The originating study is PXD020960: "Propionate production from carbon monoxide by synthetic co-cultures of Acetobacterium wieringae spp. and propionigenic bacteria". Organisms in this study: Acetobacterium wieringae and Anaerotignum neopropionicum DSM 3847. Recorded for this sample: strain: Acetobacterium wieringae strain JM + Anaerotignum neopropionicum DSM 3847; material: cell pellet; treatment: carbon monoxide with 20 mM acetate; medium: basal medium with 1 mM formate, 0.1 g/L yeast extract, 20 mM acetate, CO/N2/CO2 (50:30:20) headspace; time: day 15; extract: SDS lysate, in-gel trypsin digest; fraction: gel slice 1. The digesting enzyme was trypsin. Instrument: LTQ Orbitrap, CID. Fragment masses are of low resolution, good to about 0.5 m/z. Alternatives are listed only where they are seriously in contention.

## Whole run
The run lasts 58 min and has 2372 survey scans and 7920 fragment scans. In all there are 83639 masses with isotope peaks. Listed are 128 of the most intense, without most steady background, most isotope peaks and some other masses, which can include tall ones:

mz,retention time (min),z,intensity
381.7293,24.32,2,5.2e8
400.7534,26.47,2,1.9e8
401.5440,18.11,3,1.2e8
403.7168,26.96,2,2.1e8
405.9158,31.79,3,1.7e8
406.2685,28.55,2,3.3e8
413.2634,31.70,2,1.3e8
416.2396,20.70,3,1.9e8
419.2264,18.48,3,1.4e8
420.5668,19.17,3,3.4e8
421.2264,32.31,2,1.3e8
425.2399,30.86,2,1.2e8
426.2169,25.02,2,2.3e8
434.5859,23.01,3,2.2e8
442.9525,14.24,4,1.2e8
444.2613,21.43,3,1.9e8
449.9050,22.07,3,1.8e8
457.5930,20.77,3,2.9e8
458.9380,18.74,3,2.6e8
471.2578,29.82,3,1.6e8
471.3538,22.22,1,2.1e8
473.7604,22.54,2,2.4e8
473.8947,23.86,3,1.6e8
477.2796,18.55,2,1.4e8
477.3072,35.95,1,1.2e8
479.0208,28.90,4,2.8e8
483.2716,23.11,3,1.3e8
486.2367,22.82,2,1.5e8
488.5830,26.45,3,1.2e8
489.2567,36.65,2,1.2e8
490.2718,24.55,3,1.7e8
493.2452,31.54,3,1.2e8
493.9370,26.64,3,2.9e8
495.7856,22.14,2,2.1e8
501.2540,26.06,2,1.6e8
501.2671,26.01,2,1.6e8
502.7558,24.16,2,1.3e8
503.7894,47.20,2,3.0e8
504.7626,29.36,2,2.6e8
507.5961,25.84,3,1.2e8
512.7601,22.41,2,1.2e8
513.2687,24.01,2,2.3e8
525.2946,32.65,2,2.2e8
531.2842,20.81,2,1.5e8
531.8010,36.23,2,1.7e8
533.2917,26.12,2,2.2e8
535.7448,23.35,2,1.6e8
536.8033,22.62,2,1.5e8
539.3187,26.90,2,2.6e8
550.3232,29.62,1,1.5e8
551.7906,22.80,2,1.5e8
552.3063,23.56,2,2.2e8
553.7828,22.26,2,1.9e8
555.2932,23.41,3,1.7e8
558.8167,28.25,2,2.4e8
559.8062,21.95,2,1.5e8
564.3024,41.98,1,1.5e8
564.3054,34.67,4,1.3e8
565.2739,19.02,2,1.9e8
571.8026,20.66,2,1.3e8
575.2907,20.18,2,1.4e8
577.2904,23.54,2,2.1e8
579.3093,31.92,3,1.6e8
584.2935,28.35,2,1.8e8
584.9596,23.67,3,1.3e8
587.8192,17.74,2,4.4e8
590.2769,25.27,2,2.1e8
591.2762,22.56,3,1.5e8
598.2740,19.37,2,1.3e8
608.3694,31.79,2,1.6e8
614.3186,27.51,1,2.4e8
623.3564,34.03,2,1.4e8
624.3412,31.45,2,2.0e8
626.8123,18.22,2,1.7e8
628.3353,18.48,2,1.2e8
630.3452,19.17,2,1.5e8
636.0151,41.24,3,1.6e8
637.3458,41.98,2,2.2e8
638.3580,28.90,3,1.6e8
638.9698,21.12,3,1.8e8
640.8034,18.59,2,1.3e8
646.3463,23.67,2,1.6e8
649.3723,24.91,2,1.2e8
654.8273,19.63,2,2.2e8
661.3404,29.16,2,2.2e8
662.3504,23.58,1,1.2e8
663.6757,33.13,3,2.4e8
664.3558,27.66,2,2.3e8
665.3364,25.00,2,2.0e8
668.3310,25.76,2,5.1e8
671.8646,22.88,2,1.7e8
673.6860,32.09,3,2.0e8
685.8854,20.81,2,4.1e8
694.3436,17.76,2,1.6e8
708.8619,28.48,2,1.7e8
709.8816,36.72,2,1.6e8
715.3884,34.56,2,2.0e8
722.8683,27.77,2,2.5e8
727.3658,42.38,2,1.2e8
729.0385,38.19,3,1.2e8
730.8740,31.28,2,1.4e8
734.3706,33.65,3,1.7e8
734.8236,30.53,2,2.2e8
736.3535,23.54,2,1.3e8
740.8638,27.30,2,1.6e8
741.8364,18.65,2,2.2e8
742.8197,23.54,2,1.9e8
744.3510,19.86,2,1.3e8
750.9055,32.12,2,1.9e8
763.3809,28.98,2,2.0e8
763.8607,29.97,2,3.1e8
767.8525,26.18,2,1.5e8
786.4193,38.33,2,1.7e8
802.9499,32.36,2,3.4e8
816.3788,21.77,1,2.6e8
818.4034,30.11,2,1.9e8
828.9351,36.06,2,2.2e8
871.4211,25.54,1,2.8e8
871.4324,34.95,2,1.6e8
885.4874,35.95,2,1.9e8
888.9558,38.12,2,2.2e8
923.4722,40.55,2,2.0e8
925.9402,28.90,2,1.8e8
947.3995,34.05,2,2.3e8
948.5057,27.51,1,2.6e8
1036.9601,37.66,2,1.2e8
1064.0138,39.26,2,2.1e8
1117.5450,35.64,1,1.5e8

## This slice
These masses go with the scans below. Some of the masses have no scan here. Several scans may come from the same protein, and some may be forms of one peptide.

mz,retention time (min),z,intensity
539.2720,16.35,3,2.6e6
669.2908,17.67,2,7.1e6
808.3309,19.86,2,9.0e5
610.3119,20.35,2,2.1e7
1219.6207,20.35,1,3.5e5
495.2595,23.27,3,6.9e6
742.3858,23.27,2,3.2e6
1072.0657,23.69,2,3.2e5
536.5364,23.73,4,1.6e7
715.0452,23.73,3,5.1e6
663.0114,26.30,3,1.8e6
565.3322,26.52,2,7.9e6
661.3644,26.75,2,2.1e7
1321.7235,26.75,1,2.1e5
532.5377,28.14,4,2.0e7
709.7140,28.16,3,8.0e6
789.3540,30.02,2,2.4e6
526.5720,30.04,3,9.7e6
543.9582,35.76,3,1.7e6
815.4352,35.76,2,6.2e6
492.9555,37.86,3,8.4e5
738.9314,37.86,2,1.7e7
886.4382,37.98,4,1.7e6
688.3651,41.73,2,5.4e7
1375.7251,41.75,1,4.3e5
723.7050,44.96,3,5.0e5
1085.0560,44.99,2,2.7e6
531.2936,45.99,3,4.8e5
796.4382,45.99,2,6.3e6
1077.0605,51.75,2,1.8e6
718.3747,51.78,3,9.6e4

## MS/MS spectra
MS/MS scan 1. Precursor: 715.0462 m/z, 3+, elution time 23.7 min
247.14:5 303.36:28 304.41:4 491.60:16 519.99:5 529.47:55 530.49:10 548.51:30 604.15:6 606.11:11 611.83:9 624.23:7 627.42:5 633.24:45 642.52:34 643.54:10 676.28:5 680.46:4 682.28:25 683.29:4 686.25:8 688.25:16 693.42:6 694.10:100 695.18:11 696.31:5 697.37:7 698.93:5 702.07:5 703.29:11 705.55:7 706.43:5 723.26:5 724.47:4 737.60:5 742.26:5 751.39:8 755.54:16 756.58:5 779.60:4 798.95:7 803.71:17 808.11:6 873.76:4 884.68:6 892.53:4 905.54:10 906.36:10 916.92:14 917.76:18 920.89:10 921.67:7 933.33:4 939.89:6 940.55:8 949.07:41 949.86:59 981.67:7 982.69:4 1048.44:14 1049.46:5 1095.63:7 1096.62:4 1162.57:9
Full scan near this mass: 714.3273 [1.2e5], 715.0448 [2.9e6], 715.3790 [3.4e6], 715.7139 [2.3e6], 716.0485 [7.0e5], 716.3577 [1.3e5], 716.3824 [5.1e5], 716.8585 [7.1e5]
Fragment assignments: 529.47 y4; 633.24 y18+++; 949.07 y18++; 642.52 y5; 548.51 y10++; 303.36 y2; 682.28 y19+++; 803.71 y15++; 755.54 y6; 491.60 y8++; 1048.44 b10; 606.11 y11++; 905.54 y17++ or a9; 530.49 y4 isotope; 920.89 b18++; 643.54 y5 isotope; 1162.57 b12; 751.39 b15++; 981.67 y8; 1095.63 y10; 808.11 b16++; 884.68 y7; 737.60 y6-H2O; 756.58 y6 isotope; 519.99 y9++; 247.14 b2; 1049.46 b10 isotope; 982.69 y8 isotope; 1096.62 y10 isotope
Leading candidate: VFSGM[Oxidation]GKPIDGGPEIIPEKR
Probability correct: 99%
Lower-ranked matches: none
Protein: V-type ATP synthase beta chain (ntpB, A0A136WD19, Anaerotignum neopropionicum)

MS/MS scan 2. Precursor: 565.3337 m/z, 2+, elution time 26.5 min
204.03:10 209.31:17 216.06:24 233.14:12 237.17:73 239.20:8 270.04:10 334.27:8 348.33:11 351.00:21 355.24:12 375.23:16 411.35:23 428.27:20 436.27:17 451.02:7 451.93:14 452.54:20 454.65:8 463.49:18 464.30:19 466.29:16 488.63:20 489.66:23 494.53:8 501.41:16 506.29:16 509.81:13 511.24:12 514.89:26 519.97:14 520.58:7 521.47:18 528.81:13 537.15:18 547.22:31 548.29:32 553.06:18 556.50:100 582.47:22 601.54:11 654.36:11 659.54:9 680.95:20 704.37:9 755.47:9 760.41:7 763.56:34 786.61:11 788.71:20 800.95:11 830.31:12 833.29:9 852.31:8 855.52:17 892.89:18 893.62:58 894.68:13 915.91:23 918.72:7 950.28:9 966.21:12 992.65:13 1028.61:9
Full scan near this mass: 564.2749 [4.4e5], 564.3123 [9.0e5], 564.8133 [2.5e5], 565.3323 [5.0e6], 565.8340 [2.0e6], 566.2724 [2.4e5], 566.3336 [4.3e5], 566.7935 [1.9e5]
Fragment assignments: 556.50 prec-H2O++; 375.23 y3; 511.24 b5-H2O; 601.54 y5; 786.61 y7; 755.47 b7
Leading candidate: ITEGQIILSR
Probability correct: 65%
Lower-ranked matches: none
Protein: V-type ATP synthase beta chain (ntpB, A0A136WD19, Anaerotignum neopropionicum), if the peptide is right

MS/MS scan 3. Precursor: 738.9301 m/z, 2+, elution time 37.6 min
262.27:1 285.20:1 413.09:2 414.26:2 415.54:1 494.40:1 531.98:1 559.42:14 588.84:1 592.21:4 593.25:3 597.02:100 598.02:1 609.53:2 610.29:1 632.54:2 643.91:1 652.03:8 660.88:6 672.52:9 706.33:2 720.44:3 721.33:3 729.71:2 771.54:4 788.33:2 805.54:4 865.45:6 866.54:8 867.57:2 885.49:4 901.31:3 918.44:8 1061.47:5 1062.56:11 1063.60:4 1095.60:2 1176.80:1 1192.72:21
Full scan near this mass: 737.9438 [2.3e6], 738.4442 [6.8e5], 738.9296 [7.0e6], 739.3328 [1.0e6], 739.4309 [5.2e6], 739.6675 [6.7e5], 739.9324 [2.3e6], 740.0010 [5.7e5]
Fragment assignments: 597.02 y11++; 1192.72 y11; 559.42 y5; 672.52 y6; 918.44 b9; 660.88 y12++; 592.21 b6; 805.54 b8; 771.54 y7; 885.49 y8; 1095.60 y10; 788.33 b8-NH3
Leading candidate: GVQPPINVLPSLSR
Probability correct: 99%
Lower-ranked matches: none
Protein: V-type ATP synthase beta chain (ntpB, A0A136WD19, Anaerotignum neopropionicum)

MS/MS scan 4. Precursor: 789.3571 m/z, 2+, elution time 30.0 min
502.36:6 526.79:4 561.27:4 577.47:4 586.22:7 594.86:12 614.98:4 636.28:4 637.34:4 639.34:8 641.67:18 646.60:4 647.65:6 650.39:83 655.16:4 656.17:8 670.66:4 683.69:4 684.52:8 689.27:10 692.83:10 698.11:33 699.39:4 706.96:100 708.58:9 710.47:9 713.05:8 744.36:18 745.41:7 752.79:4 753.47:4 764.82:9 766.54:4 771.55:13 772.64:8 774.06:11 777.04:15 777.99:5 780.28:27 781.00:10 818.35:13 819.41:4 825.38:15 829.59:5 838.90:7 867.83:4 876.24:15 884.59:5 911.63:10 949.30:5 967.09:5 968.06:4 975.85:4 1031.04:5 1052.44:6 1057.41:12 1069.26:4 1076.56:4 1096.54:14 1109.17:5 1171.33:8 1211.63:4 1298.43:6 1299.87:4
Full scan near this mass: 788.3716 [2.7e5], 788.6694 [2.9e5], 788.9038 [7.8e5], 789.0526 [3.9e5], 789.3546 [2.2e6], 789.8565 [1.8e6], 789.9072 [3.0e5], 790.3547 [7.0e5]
Fragment assignments: 706.96 b12++; 650.39 b11++; 698.11 b12-H2O++; 780.28 prec-H2O++; 825.38 b7; 1057.41 b9; 710.47 b6; 639.34 b5; 502.36 b4; 753.47 y6; 1076.56 y9
Leading candidate: TREDHADTMNQLF
Probability correct: 99%
Lower-ranked matches: none
Protein: V-type ATP synthase beta chain (ntpB, A0A136WD19, Anaerotignum neopropionicum)

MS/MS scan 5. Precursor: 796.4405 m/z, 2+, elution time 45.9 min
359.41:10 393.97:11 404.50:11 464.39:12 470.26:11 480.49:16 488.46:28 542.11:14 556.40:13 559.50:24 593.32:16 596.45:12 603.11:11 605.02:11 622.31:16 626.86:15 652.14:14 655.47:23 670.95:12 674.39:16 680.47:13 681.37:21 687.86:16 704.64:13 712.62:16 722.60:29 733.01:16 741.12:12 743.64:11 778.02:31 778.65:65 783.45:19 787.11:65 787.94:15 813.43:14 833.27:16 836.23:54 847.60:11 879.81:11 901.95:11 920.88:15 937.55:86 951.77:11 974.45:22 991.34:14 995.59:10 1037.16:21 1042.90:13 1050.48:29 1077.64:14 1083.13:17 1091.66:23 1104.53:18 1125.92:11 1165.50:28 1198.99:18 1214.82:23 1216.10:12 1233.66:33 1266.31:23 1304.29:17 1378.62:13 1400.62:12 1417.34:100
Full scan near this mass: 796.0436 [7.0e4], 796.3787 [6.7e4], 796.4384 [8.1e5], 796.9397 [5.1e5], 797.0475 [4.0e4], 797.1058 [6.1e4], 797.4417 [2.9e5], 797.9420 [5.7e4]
Fragment assignments: 937.55 y8; 787.11 prec-H2O++; 836.23 y7; 1233.66 b11; 1050.48 y9; 1165.50 y10; 488.46 y4; 559.50 y5; 655.47 b6; 1104.53 b10; 542.11 b5; 1400.62 b13-NH3; 470.26 y4-H2O; 359.41 y3
Leading candidate: VILTDITNYAEALR
Probability correct: 99%
Lower-ranked matches: none
Protein: V-type ATP synthase beta chain (ntpB, A0A136WD19, Anaerotignum neopropionicum)

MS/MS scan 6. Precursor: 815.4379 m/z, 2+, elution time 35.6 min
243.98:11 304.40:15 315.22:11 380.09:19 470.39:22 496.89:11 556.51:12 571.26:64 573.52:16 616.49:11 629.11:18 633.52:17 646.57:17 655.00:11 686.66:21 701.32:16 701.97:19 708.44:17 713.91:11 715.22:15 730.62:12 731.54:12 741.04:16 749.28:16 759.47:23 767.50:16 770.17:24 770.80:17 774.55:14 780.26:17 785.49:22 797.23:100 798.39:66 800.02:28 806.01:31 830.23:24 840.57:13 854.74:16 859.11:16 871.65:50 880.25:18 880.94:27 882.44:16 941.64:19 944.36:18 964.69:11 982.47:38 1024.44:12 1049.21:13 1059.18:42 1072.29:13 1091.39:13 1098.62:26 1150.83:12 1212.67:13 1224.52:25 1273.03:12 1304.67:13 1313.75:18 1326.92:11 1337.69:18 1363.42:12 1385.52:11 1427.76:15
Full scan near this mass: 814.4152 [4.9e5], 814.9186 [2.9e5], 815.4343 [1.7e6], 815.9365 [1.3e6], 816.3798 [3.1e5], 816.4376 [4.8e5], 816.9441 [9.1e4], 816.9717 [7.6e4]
Fragment assignments: 571.26 y5; 871.65 y8; 806.01 prec-H2O++; 1098.62 y10; 830.23 b8; 759.47 b7; 944.36 b9
Leading candidate: SVVFVNLANDPAVER
Probability correct: 99%
Lower-ranked matches: none
Protein: V-type ATP synthase beta chain (ntpB, A0A136WD19, Anaerotignum neopropionicum)

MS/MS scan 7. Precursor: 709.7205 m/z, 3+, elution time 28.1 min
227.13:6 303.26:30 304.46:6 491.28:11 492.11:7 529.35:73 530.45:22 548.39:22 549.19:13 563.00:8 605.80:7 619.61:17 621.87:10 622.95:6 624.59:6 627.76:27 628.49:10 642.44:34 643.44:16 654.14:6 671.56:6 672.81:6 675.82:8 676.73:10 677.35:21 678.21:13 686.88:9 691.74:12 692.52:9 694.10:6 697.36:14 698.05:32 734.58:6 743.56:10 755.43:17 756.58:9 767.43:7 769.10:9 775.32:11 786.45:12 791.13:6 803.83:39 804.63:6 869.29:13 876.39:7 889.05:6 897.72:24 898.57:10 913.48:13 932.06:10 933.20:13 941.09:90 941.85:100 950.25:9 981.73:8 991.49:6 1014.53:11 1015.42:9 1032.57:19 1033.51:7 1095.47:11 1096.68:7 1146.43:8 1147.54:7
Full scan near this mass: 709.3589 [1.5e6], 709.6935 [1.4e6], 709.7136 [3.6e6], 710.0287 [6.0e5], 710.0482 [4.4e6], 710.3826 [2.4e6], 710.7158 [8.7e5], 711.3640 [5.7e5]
Compared with scan 1, this peptide measures about 15.98 Da lighter. Recurring here: that scan's y4, y5, y6, y8, y8++, y10++, y11++ and y15++. Moved by the same mass, divided by the ion's charge: that scan's b10 to 1032.57, b15++ to 743.56, y18++ to 941.09, y18+++ to 627.76, y19+++ to 676.73.
Fragment assignments: 941.09 y18++; 529.35 y4; 803.83 y15++; 642.44 y5; 303.26 y2; 627.76 y18+++; 897.72 y17++; 548.39 y10++; 530.45 y4 isotope; 1032.57 b10; 755.43 y6; 643.44 y5 isotope; 869.29 y16++; 786.45 b8-H2O; 491.28 y8++; 775.32 y14++; 1014.53 y19++ or b10-H2O; 676.73 y19+++; 743.56 b15++; 932.06 y18-H2O++; 686.88 b14++; 756.58 y6 isotope; 981.73 y8; 1033.51 b10 isotope; 605.80 y11++; 734.58 b15-H2O++; 791.13 b16-H2O++
Leading candidate: VFSGMGKPIDGGPEIIPEKR
Probability correct: 90%
Lower-ranked matches: none
Protein: V-type ATP synthase beta chain (ntpB, A0A136WD19, Anaerotignum neopropionicum)

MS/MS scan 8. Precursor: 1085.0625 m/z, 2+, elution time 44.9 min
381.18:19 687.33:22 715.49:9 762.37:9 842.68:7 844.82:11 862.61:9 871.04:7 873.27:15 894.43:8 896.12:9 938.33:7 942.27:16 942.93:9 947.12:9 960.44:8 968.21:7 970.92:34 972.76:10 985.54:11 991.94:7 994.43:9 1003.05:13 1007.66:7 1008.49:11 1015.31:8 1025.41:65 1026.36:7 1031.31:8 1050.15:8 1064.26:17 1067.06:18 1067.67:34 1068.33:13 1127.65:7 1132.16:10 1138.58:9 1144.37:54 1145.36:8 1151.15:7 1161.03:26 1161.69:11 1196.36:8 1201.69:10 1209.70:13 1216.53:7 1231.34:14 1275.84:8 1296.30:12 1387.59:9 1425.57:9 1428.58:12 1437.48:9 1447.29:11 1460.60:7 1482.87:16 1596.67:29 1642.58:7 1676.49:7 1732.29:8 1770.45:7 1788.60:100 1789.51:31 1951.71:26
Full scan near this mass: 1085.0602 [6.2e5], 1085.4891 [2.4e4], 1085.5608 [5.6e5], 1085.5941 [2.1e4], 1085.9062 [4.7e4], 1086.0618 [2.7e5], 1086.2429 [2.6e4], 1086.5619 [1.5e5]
Fragment assignments: 1788.60 b17; 1025.41 y9; 1144.37 b11; 1789.51 b17 isotope; 1951.71 b18; 687.33 b6; 381.18 y3; 942.27 b9-H2O; 873.27 b8; 1231.34 b12; 1209.70 y11; 1296.30 y12; 1447.29 b14; 1138.58 y10; 1425.57 y13; 1145.36 b11 isotope; 1031.31 b10; 960.44 b9; 1026.36 y9 isotope; 938.33 y8
Leading candidate: ELM[Oxidation]AILGESALSDTDLIYAK
Probability correct: 90%
Lower-ranked matches: none
Protein: V-type ATP synthase beta chain (ntpB, A0A136WD19, Anaerotignum neopropionicum)

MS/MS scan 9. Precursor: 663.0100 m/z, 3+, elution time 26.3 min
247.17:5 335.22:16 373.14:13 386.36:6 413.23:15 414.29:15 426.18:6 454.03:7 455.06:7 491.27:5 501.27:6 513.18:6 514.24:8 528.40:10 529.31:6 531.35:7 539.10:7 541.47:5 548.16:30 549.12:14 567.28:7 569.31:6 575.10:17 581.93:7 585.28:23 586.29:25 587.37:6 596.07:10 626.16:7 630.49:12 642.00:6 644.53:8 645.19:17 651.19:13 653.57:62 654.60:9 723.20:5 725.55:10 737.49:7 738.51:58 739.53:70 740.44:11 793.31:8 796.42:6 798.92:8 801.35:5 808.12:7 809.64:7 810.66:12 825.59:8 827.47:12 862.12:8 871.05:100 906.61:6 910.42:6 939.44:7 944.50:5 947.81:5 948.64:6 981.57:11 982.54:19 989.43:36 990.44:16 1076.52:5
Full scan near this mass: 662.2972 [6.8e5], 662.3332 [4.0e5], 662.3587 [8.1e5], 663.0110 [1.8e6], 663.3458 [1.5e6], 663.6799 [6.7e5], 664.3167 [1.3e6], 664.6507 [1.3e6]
Relative to scan 1, this peptide measures about 156.11 Da lighter. The peaks in common include scan 1's b2 and b16++. Moved by the same mass, divided by the ion's charge: that scan's y4 to 373.14 (y3 here), y8 to 825.59 (y7 here), y8++ to 413.23 (y7++ here), y10 to 939.44 (y9 here), y15++ to 725.55 (y14++ here).
Fragment assignments: 871.05 y17++; 413.23 y7++; 373.14 y3; 827.47 y16++; 630.49 b13++; 725.55 y14++; 862.12 y17-H2O++; 798.92 y15++ or b16-H2O++; 825.59 y7; 808.12 b16++; 581.93 b12++; 939.44 y9; 944.50 y18++; 723.20 b7; 247.17 b2
Leading candidate: VFSGM[Oxidation]GKPIDGGPEIIPEK
Probability correct: 99%
Lower-ranked matches: none
Protein: V-type ATP synthase beta chain (ntpB, A0A136WD19, Anaerotignum neopropionicum)

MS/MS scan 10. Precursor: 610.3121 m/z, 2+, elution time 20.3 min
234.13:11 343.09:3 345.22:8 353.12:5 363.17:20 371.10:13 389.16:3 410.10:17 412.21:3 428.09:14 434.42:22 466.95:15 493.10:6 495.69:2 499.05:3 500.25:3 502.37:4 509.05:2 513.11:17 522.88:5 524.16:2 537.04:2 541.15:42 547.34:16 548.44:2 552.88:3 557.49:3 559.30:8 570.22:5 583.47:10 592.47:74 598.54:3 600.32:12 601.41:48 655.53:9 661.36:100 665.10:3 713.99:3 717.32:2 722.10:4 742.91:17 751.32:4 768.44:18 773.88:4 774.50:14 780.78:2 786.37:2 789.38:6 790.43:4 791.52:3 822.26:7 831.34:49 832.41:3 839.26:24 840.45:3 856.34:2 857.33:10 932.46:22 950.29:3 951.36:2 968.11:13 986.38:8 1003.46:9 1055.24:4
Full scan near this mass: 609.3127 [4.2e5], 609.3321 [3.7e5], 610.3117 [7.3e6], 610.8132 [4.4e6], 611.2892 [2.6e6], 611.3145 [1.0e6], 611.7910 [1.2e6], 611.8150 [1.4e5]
Fragment assignments: 661.36 y6; 831.34 y8; 601.41 prec-H2O++; 541.15 b6-H2O; 839.26 b9-H2O; 434.42 y4; 932.46 y9; 363.17 y3; 768.44 b8-H2O; 547.34 y5; 466.95 y9++; 774.50 y7; 428.09 b5-H2O; 371.10 b4-H2O; 234.13 y2; 857.33 b9; 1003.46 y10; 345.22 y3-H2O; 559.30 b6; 502.37 y10++; 389.16 b4; 832.41 y8 isotope; 786.37 b8; 548.44 y5 isotope
Leading candidate: ESATGINLAESK
Probability correct: 99%
Lower-ranked matches: none
Protein: V-type ATP synthase beta chain (ntpB, A0A136WD19, Anaerotignum neopropionicum)

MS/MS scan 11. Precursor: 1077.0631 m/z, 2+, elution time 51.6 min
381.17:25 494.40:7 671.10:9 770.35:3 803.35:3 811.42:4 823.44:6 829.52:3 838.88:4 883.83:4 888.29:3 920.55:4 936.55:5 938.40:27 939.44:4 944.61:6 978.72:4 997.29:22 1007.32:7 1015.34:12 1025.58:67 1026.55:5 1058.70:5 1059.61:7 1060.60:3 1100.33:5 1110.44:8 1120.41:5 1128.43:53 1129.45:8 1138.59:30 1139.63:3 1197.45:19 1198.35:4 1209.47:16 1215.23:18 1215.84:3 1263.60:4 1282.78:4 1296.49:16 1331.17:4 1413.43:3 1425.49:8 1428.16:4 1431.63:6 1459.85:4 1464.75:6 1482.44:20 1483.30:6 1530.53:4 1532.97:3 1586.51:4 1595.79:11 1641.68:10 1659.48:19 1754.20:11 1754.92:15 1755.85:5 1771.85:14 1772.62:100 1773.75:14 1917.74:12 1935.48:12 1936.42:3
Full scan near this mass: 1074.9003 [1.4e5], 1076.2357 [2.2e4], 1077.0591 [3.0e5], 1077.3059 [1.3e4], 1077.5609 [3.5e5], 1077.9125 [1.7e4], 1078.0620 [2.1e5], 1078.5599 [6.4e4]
Against scan 8, the neutral mass is about 16.00 Da lighter. Recurring here: that scan's y3, y8, y9, y10, y11, y12 and y13. Moved by the same mass: that scan's b6 to 671.10, b10 to 1015.34, b11 to 1128.43, b12 to 1215.23, b14 to 1431.63.
Fragment assignments: 1772.62 b17; 1025.58 y9; 1128.43 b11; 1138.59 y10; 938.40 y8; 381.17 y3; 997.29 b10-H2O; 1482.44 y14; 1659.48 b16; 1197.45 b12-H2O; 1215.23 b12; 1209.47 y11; 1296.49 y12; 1773.75 b17 isotope; 1917.74 b18-H2O; 1015.34 b10; 1595.79 y15; 1641.68 b16-H2O; 671.10 b6; 1129.45 b11 isotope; 1425.49 y13; 1110.44 b11-H2O; 1007.32 y9-H2O; 1483.30 y14 isotope; 1431.63 b14; 823.44 y7; 1464.75 y14-H2O; 1026.55 y9 isotope; 1120.41 y10-H2O; 939.44 y8 isotope; 1198.35 b12-H2O isotope; 1413.43 b14-H2O; 1139.63 y10 isotope
Leading candidate: ELMAILGESALSDTDLIYAK
Probability correct: 99%
Lower-ranked matches: none
Protein: V-type ATP synthase beta chain (ntpB, A0A136WD19, Anaerotignum neopropionicum)

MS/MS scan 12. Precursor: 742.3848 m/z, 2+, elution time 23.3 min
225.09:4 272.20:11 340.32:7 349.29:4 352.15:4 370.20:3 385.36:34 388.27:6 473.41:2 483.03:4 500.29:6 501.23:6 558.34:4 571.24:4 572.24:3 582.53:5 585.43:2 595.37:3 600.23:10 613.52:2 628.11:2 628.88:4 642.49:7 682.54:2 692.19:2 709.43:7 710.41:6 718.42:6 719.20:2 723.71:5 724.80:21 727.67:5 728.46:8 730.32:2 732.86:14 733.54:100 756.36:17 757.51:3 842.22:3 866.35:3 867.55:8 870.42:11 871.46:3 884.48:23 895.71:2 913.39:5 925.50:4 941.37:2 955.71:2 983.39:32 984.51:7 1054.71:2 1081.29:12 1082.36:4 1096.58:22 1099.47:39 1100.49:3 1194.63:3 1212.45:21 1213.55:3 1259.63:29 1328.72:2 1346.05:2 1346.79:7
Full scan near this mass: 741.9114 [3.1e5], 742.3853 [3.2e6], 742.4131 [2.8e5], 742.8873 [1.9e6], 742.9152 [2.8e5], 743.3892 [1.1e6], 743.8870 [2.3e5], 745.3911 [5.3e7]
Fragment assignments: 733.54 prec-H2O++; 1099.47 b10; 385.36 y3; 983.39 y9; 1259.63 y11; 884.48 y8; 1096.58 y10; 1212.45 b11; 756.36 y7; 272.20 y2; 600.23 b5; 728.46 b6; 1346.79 y12; 642.49 y6; 984.51 b9; 500.29 y4; 501.23 b4; 388.27 b3; 913.39 b8; 225.09 b2; 571.24 y5; 1100.49 b10 isotope; 866.35 y8-H2O; 1213.55 b11 isotope; 370.20 b3-H2O; 1194.63 b11-H2O; 757.51 y7 isotope; 1328.72 y12-H2O
Leading candidate: HSYLVQNAADIPR
Probability correct: 99%
Lower-ranked matches: none
Protein: Acetolactate synthase (ilvB_2, A0A1F2PI33, Acetobacterium wieringae)

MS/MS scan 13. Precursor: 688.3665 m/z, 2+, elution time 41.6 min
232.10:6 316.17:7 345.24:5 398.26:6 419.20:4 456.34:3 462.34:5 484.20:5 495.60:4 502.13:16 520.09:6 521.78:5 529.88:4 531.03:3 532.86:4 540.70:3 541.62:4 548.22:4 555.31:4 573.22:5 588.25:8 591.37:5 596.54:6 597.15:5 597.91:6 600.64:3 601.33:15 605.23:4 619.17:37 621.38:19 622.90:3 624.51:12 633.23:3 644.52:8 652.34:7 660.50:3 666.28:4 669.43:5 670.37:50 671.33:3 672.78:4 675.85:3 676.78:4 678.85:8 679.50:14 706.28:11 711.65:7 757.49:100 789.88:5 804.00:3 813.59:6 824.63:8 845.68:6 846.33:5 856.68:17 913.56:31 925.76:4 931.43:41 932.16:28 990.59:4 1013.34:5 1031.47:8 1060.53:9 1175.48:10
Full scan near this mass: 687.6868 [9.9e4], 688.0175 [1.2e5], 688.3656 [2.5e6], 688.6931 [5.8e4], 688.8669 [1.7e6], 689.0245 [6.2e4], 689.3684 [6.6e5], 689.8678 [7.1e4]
Fragment assignments: 757.49 y7; 670.37 y6; 619.17 b6; 913.56 y9; 856.68 y8; 502.13 b5-H2O; 601.33 b6-H2O; 679.50 prec-H2O++; 706.28 b7; 1175.48 y11; 1060.53 y10; 1031.47 b10; 652.34 y6-H2O; 316.17 b3; 520.09 b5; 232.10 y2; 1013.34 b10-H2O; 573.22 y5; 345.24 y3; 555.31 y5-H2O; 671.33 y6 isotope
Leading candidate: SLDFGVSPDILGR
Probability correct: 99%
Lower-ranked matches: none
Protein: V-type ATP synthase beta chain (ntpB, A0A136WD19, Anaerotignum neopropionicum)

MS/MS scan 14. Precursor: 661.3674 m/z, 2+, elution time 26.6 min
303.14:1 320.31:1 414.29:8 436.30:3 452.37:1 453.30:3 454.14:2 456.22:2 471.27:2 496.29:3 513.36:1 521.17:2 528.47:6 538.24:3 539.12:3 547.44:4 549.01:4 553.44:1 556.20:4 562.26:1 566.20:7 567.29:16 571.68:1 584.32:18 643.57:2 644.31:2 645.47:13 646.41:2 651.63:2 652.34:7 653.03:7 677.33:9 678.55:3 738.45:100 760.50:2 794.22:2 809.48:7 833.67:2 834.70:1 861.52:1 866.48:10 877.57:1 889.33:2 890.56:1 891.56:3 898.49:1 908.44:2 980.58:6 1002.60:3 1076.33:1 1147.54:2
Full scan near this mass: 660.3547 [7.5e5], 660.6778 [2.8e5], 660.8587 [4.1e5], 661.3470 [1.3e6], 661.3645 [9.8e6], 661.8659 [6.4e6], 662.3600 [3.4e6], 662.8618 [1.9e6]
Fragment assignments: 738.45 y7; 584.32 b6; 567.29 b6-NH3; 866.48 y9; 414.29 y4; 652.34 prec-H2O++; 809.48 y8; 566.20 b6-H2O; 528.47 y5; 980.58 y10; 547.44 y11++; 496.29 b5-NH3; 891.56 b9-NH3; 908.44 b9
Leading candidate: LDINGAPINPAAR
Probability correct: 99%
Lower-ranked matches: none
Protein: V-type ATP synthase beta chain (ntpB, A0A136WD19, Anaerotignum neopropionicum)

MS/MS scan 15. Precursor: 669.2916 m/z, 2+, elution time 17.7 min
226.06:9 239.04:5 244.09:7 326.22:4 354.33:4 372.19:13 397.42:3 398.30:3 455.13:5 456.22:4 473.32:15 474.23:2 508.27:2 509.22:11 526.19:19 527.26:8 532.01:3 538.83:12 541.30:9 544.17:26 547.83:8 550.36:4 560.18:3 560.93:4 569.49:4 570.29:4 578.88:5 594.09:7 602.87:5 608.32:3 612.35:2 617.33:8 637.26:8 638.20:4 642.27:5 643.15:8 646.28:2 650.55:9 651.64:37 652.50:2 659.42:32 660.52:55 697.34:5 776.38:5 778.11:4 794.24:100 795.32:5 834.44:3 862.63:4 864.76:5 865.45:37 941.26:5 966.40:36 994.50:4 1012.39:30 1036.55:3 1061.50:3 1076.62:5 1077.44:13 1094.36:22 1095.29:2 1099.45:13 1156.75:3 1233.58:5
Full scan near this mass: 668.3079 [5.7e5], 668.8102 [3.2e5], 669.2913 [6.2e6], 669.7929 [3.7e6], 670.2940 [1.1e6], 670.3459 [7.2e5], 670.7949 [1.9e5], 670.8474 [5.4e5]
Fragment assignments: 794.24 y7; 660.52 prec-H2O++; 865.45 y8; 966.40 y9; 1012.39 b9; 544.17 b5; 1094.36 y10; 526.19 b5-H2O; 473.32 b4; 372.19 b3; 1077.44 y10-NH3; 1099.45 b10; 538.83 y10-H2O++; 226.06 b2-H2O; 547.83 y10++; 244.09 b2; 776.38 y7-H2O; 239.04 y2; 795.32 y7 isotope; 455.13 b4-H2O; 697.34 y6; 941.26 b8; 326.22 y3; 994.50 b9-H2O; 560.18 y5; 474.23 b4 isotope; 1095.29 y10 isotope; 612.35 y11++
Leading candidate: NEQTAPHYASGY
Probability correct: 99%
Lower-ranked matches: none
Protein: Acetolactate synthase (ilvB_2, A0A1F2PI33, Acetobacterium wieringae)

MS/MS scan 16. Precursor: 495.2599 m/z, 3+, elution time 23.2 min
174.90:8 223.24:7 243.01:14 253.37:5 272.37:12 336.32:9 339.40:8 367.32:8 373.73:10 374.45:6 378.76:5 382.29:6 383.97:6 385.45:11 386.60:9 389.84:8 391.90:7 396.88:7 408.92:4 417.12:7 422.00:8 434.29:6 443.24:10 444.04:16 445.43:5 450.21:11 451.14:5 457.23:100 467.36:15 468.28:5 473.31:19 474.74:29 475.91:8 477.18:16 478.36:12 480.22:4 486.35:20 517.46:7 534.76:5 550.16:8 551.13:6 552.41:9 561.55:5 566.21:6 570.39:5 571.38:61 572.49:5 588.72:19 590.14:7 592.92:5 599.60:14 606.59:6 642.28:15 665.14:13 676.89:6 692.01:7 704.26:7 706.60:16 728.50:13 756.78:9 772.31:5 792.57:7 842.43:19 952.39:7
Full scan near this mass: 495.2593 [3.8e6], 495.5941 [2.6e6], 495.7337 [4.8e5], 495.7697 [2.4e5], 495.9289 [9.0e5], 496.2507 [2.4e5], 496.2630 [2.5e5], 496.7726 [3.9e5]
The same neutral mass as scan 12, in a different charge state and at about the same time. The peaks in common include that scan's b6, y2, y3, y5 and y6.
Fragment assignments: 457.23 b8++; 571.38 y5; 842.43 b7; 473.31 a4; 642.28 y6; 665.14 y12-H2O++; 728.50 b6; 272.37 y2; 385.45 y3; 367.32 y3-H2O; 422.00 b7++; 378.76 y7++; 572.49 y5 isotope
Leading candidate: HSYLVQNAADIPR
Probability correct: 95%
Lower-ranked matches: none
Protein: Acetolactate synthase (ilvB_2, A0A1F2PI33, Acetobacterium wieringae)

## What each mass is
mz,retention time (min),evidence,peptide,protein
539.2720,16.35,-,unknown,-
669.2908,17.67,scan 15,NEQTAPHYASGY,Acetolactate synthase (A0A1F2PI33)
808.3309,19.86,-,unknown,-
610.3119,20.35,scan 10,ESATGINLAESK,ntpB
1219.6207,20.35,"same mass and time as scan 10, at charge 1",ESATGINLAESK,ntpB
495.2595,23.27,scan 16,HSYLVQNAADIPR,Acetolactate synthase (A0A1F2PI33)
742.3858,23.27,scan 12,HSYLVQNAADIPR,Acetolactate synthase (A0A1F2PI33)
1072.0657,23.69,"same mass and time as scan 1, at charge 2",VFSGM[Oxidation]GKPIDGGPEIIPEKR,ntpB
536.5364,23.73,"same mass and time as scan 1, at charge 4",VFSGM[Oxidation]GKPIDGGPEIIPEKR,ntpB
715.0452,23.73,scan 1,VFSGM[Oxidation]GKPIDGGPEIIPEKR,ntpB
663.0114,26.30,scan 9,VFSGM[Oxidation]GKPIDGGPEIIPEK,ntpB
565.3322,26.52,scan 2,ITEGQIILSR (uncertain),"ntpB, if the peptide is right"
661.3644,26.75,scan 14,LDINGAPINPAAR,ntpB
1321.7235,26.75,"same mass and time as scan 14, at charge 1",LDINGAPINPAAR,ntpB
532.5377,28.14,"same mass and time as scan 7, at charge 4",VFSGMGKPIDGGPEIIPEKR,ntpB
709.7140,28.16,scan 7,VFSGMGKPIDGGPEIIPEKR,ntpB
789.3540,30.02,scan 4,TREDHADTMNQLF,ntpB
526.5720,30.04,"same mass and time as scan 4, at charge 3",TREDHADTMNQLF,ntpB
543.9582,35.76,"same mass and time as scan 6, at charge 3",SVVFVNLANDPAVER,ntpB
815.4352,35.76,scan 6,SVVFVNLANDPAVER,ntpB
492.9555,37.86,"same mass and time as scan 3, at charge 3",GVQPPINVLPSLSR,ntpB
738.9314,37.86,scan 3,GVQPPINVLPSLSR,ntpB
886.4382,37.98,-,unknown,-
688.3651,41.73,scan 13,SLDFGVSPDILGR,ntpB
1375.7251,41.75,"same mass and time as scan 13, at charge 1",SLDFGVSPDILGR,ntpB
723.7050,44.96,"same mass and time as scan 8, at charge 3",ELM[Oxidation]AILGESALSDTDLIYAK,ntpB
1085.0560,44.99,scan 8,ELM[Oxidation]AILGESALSDTDLIYAK,ntpB
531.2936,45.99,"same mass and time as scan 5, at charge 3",VILTDITNYAEALR,ntpB
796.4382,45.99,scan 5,VILTDITNYAEALR,ntpB
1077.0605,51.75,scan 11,ELMAILGESALSDTDLIYAK,ntpB
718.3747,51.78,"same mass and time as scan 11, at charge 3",ELMAILGESALSDTDLIYAK,ntpB

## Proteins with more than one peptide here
- Scans 1, 3, 4, 5, 6, 7, 8, 9, 10, 11, 13 and 14: 10 peptides of V-type ATP synthase beta chain (ntpB, A0A136WD19, Anaerotignum neopropionicum). These scans cover residues 58-69, 76-121, 207-221, 245-258, 337-350, 361-373 and 384-403 of its 458 residues. Scan 2 may belong here too.
- Scans 12, 15 and 16: 2 peptides of Acetolactate synthase (ilvB_2, A0A1F2PI33, Acetobacterium wieringae). These scans cover residues 49-60 and 127-139 of its 548 residues.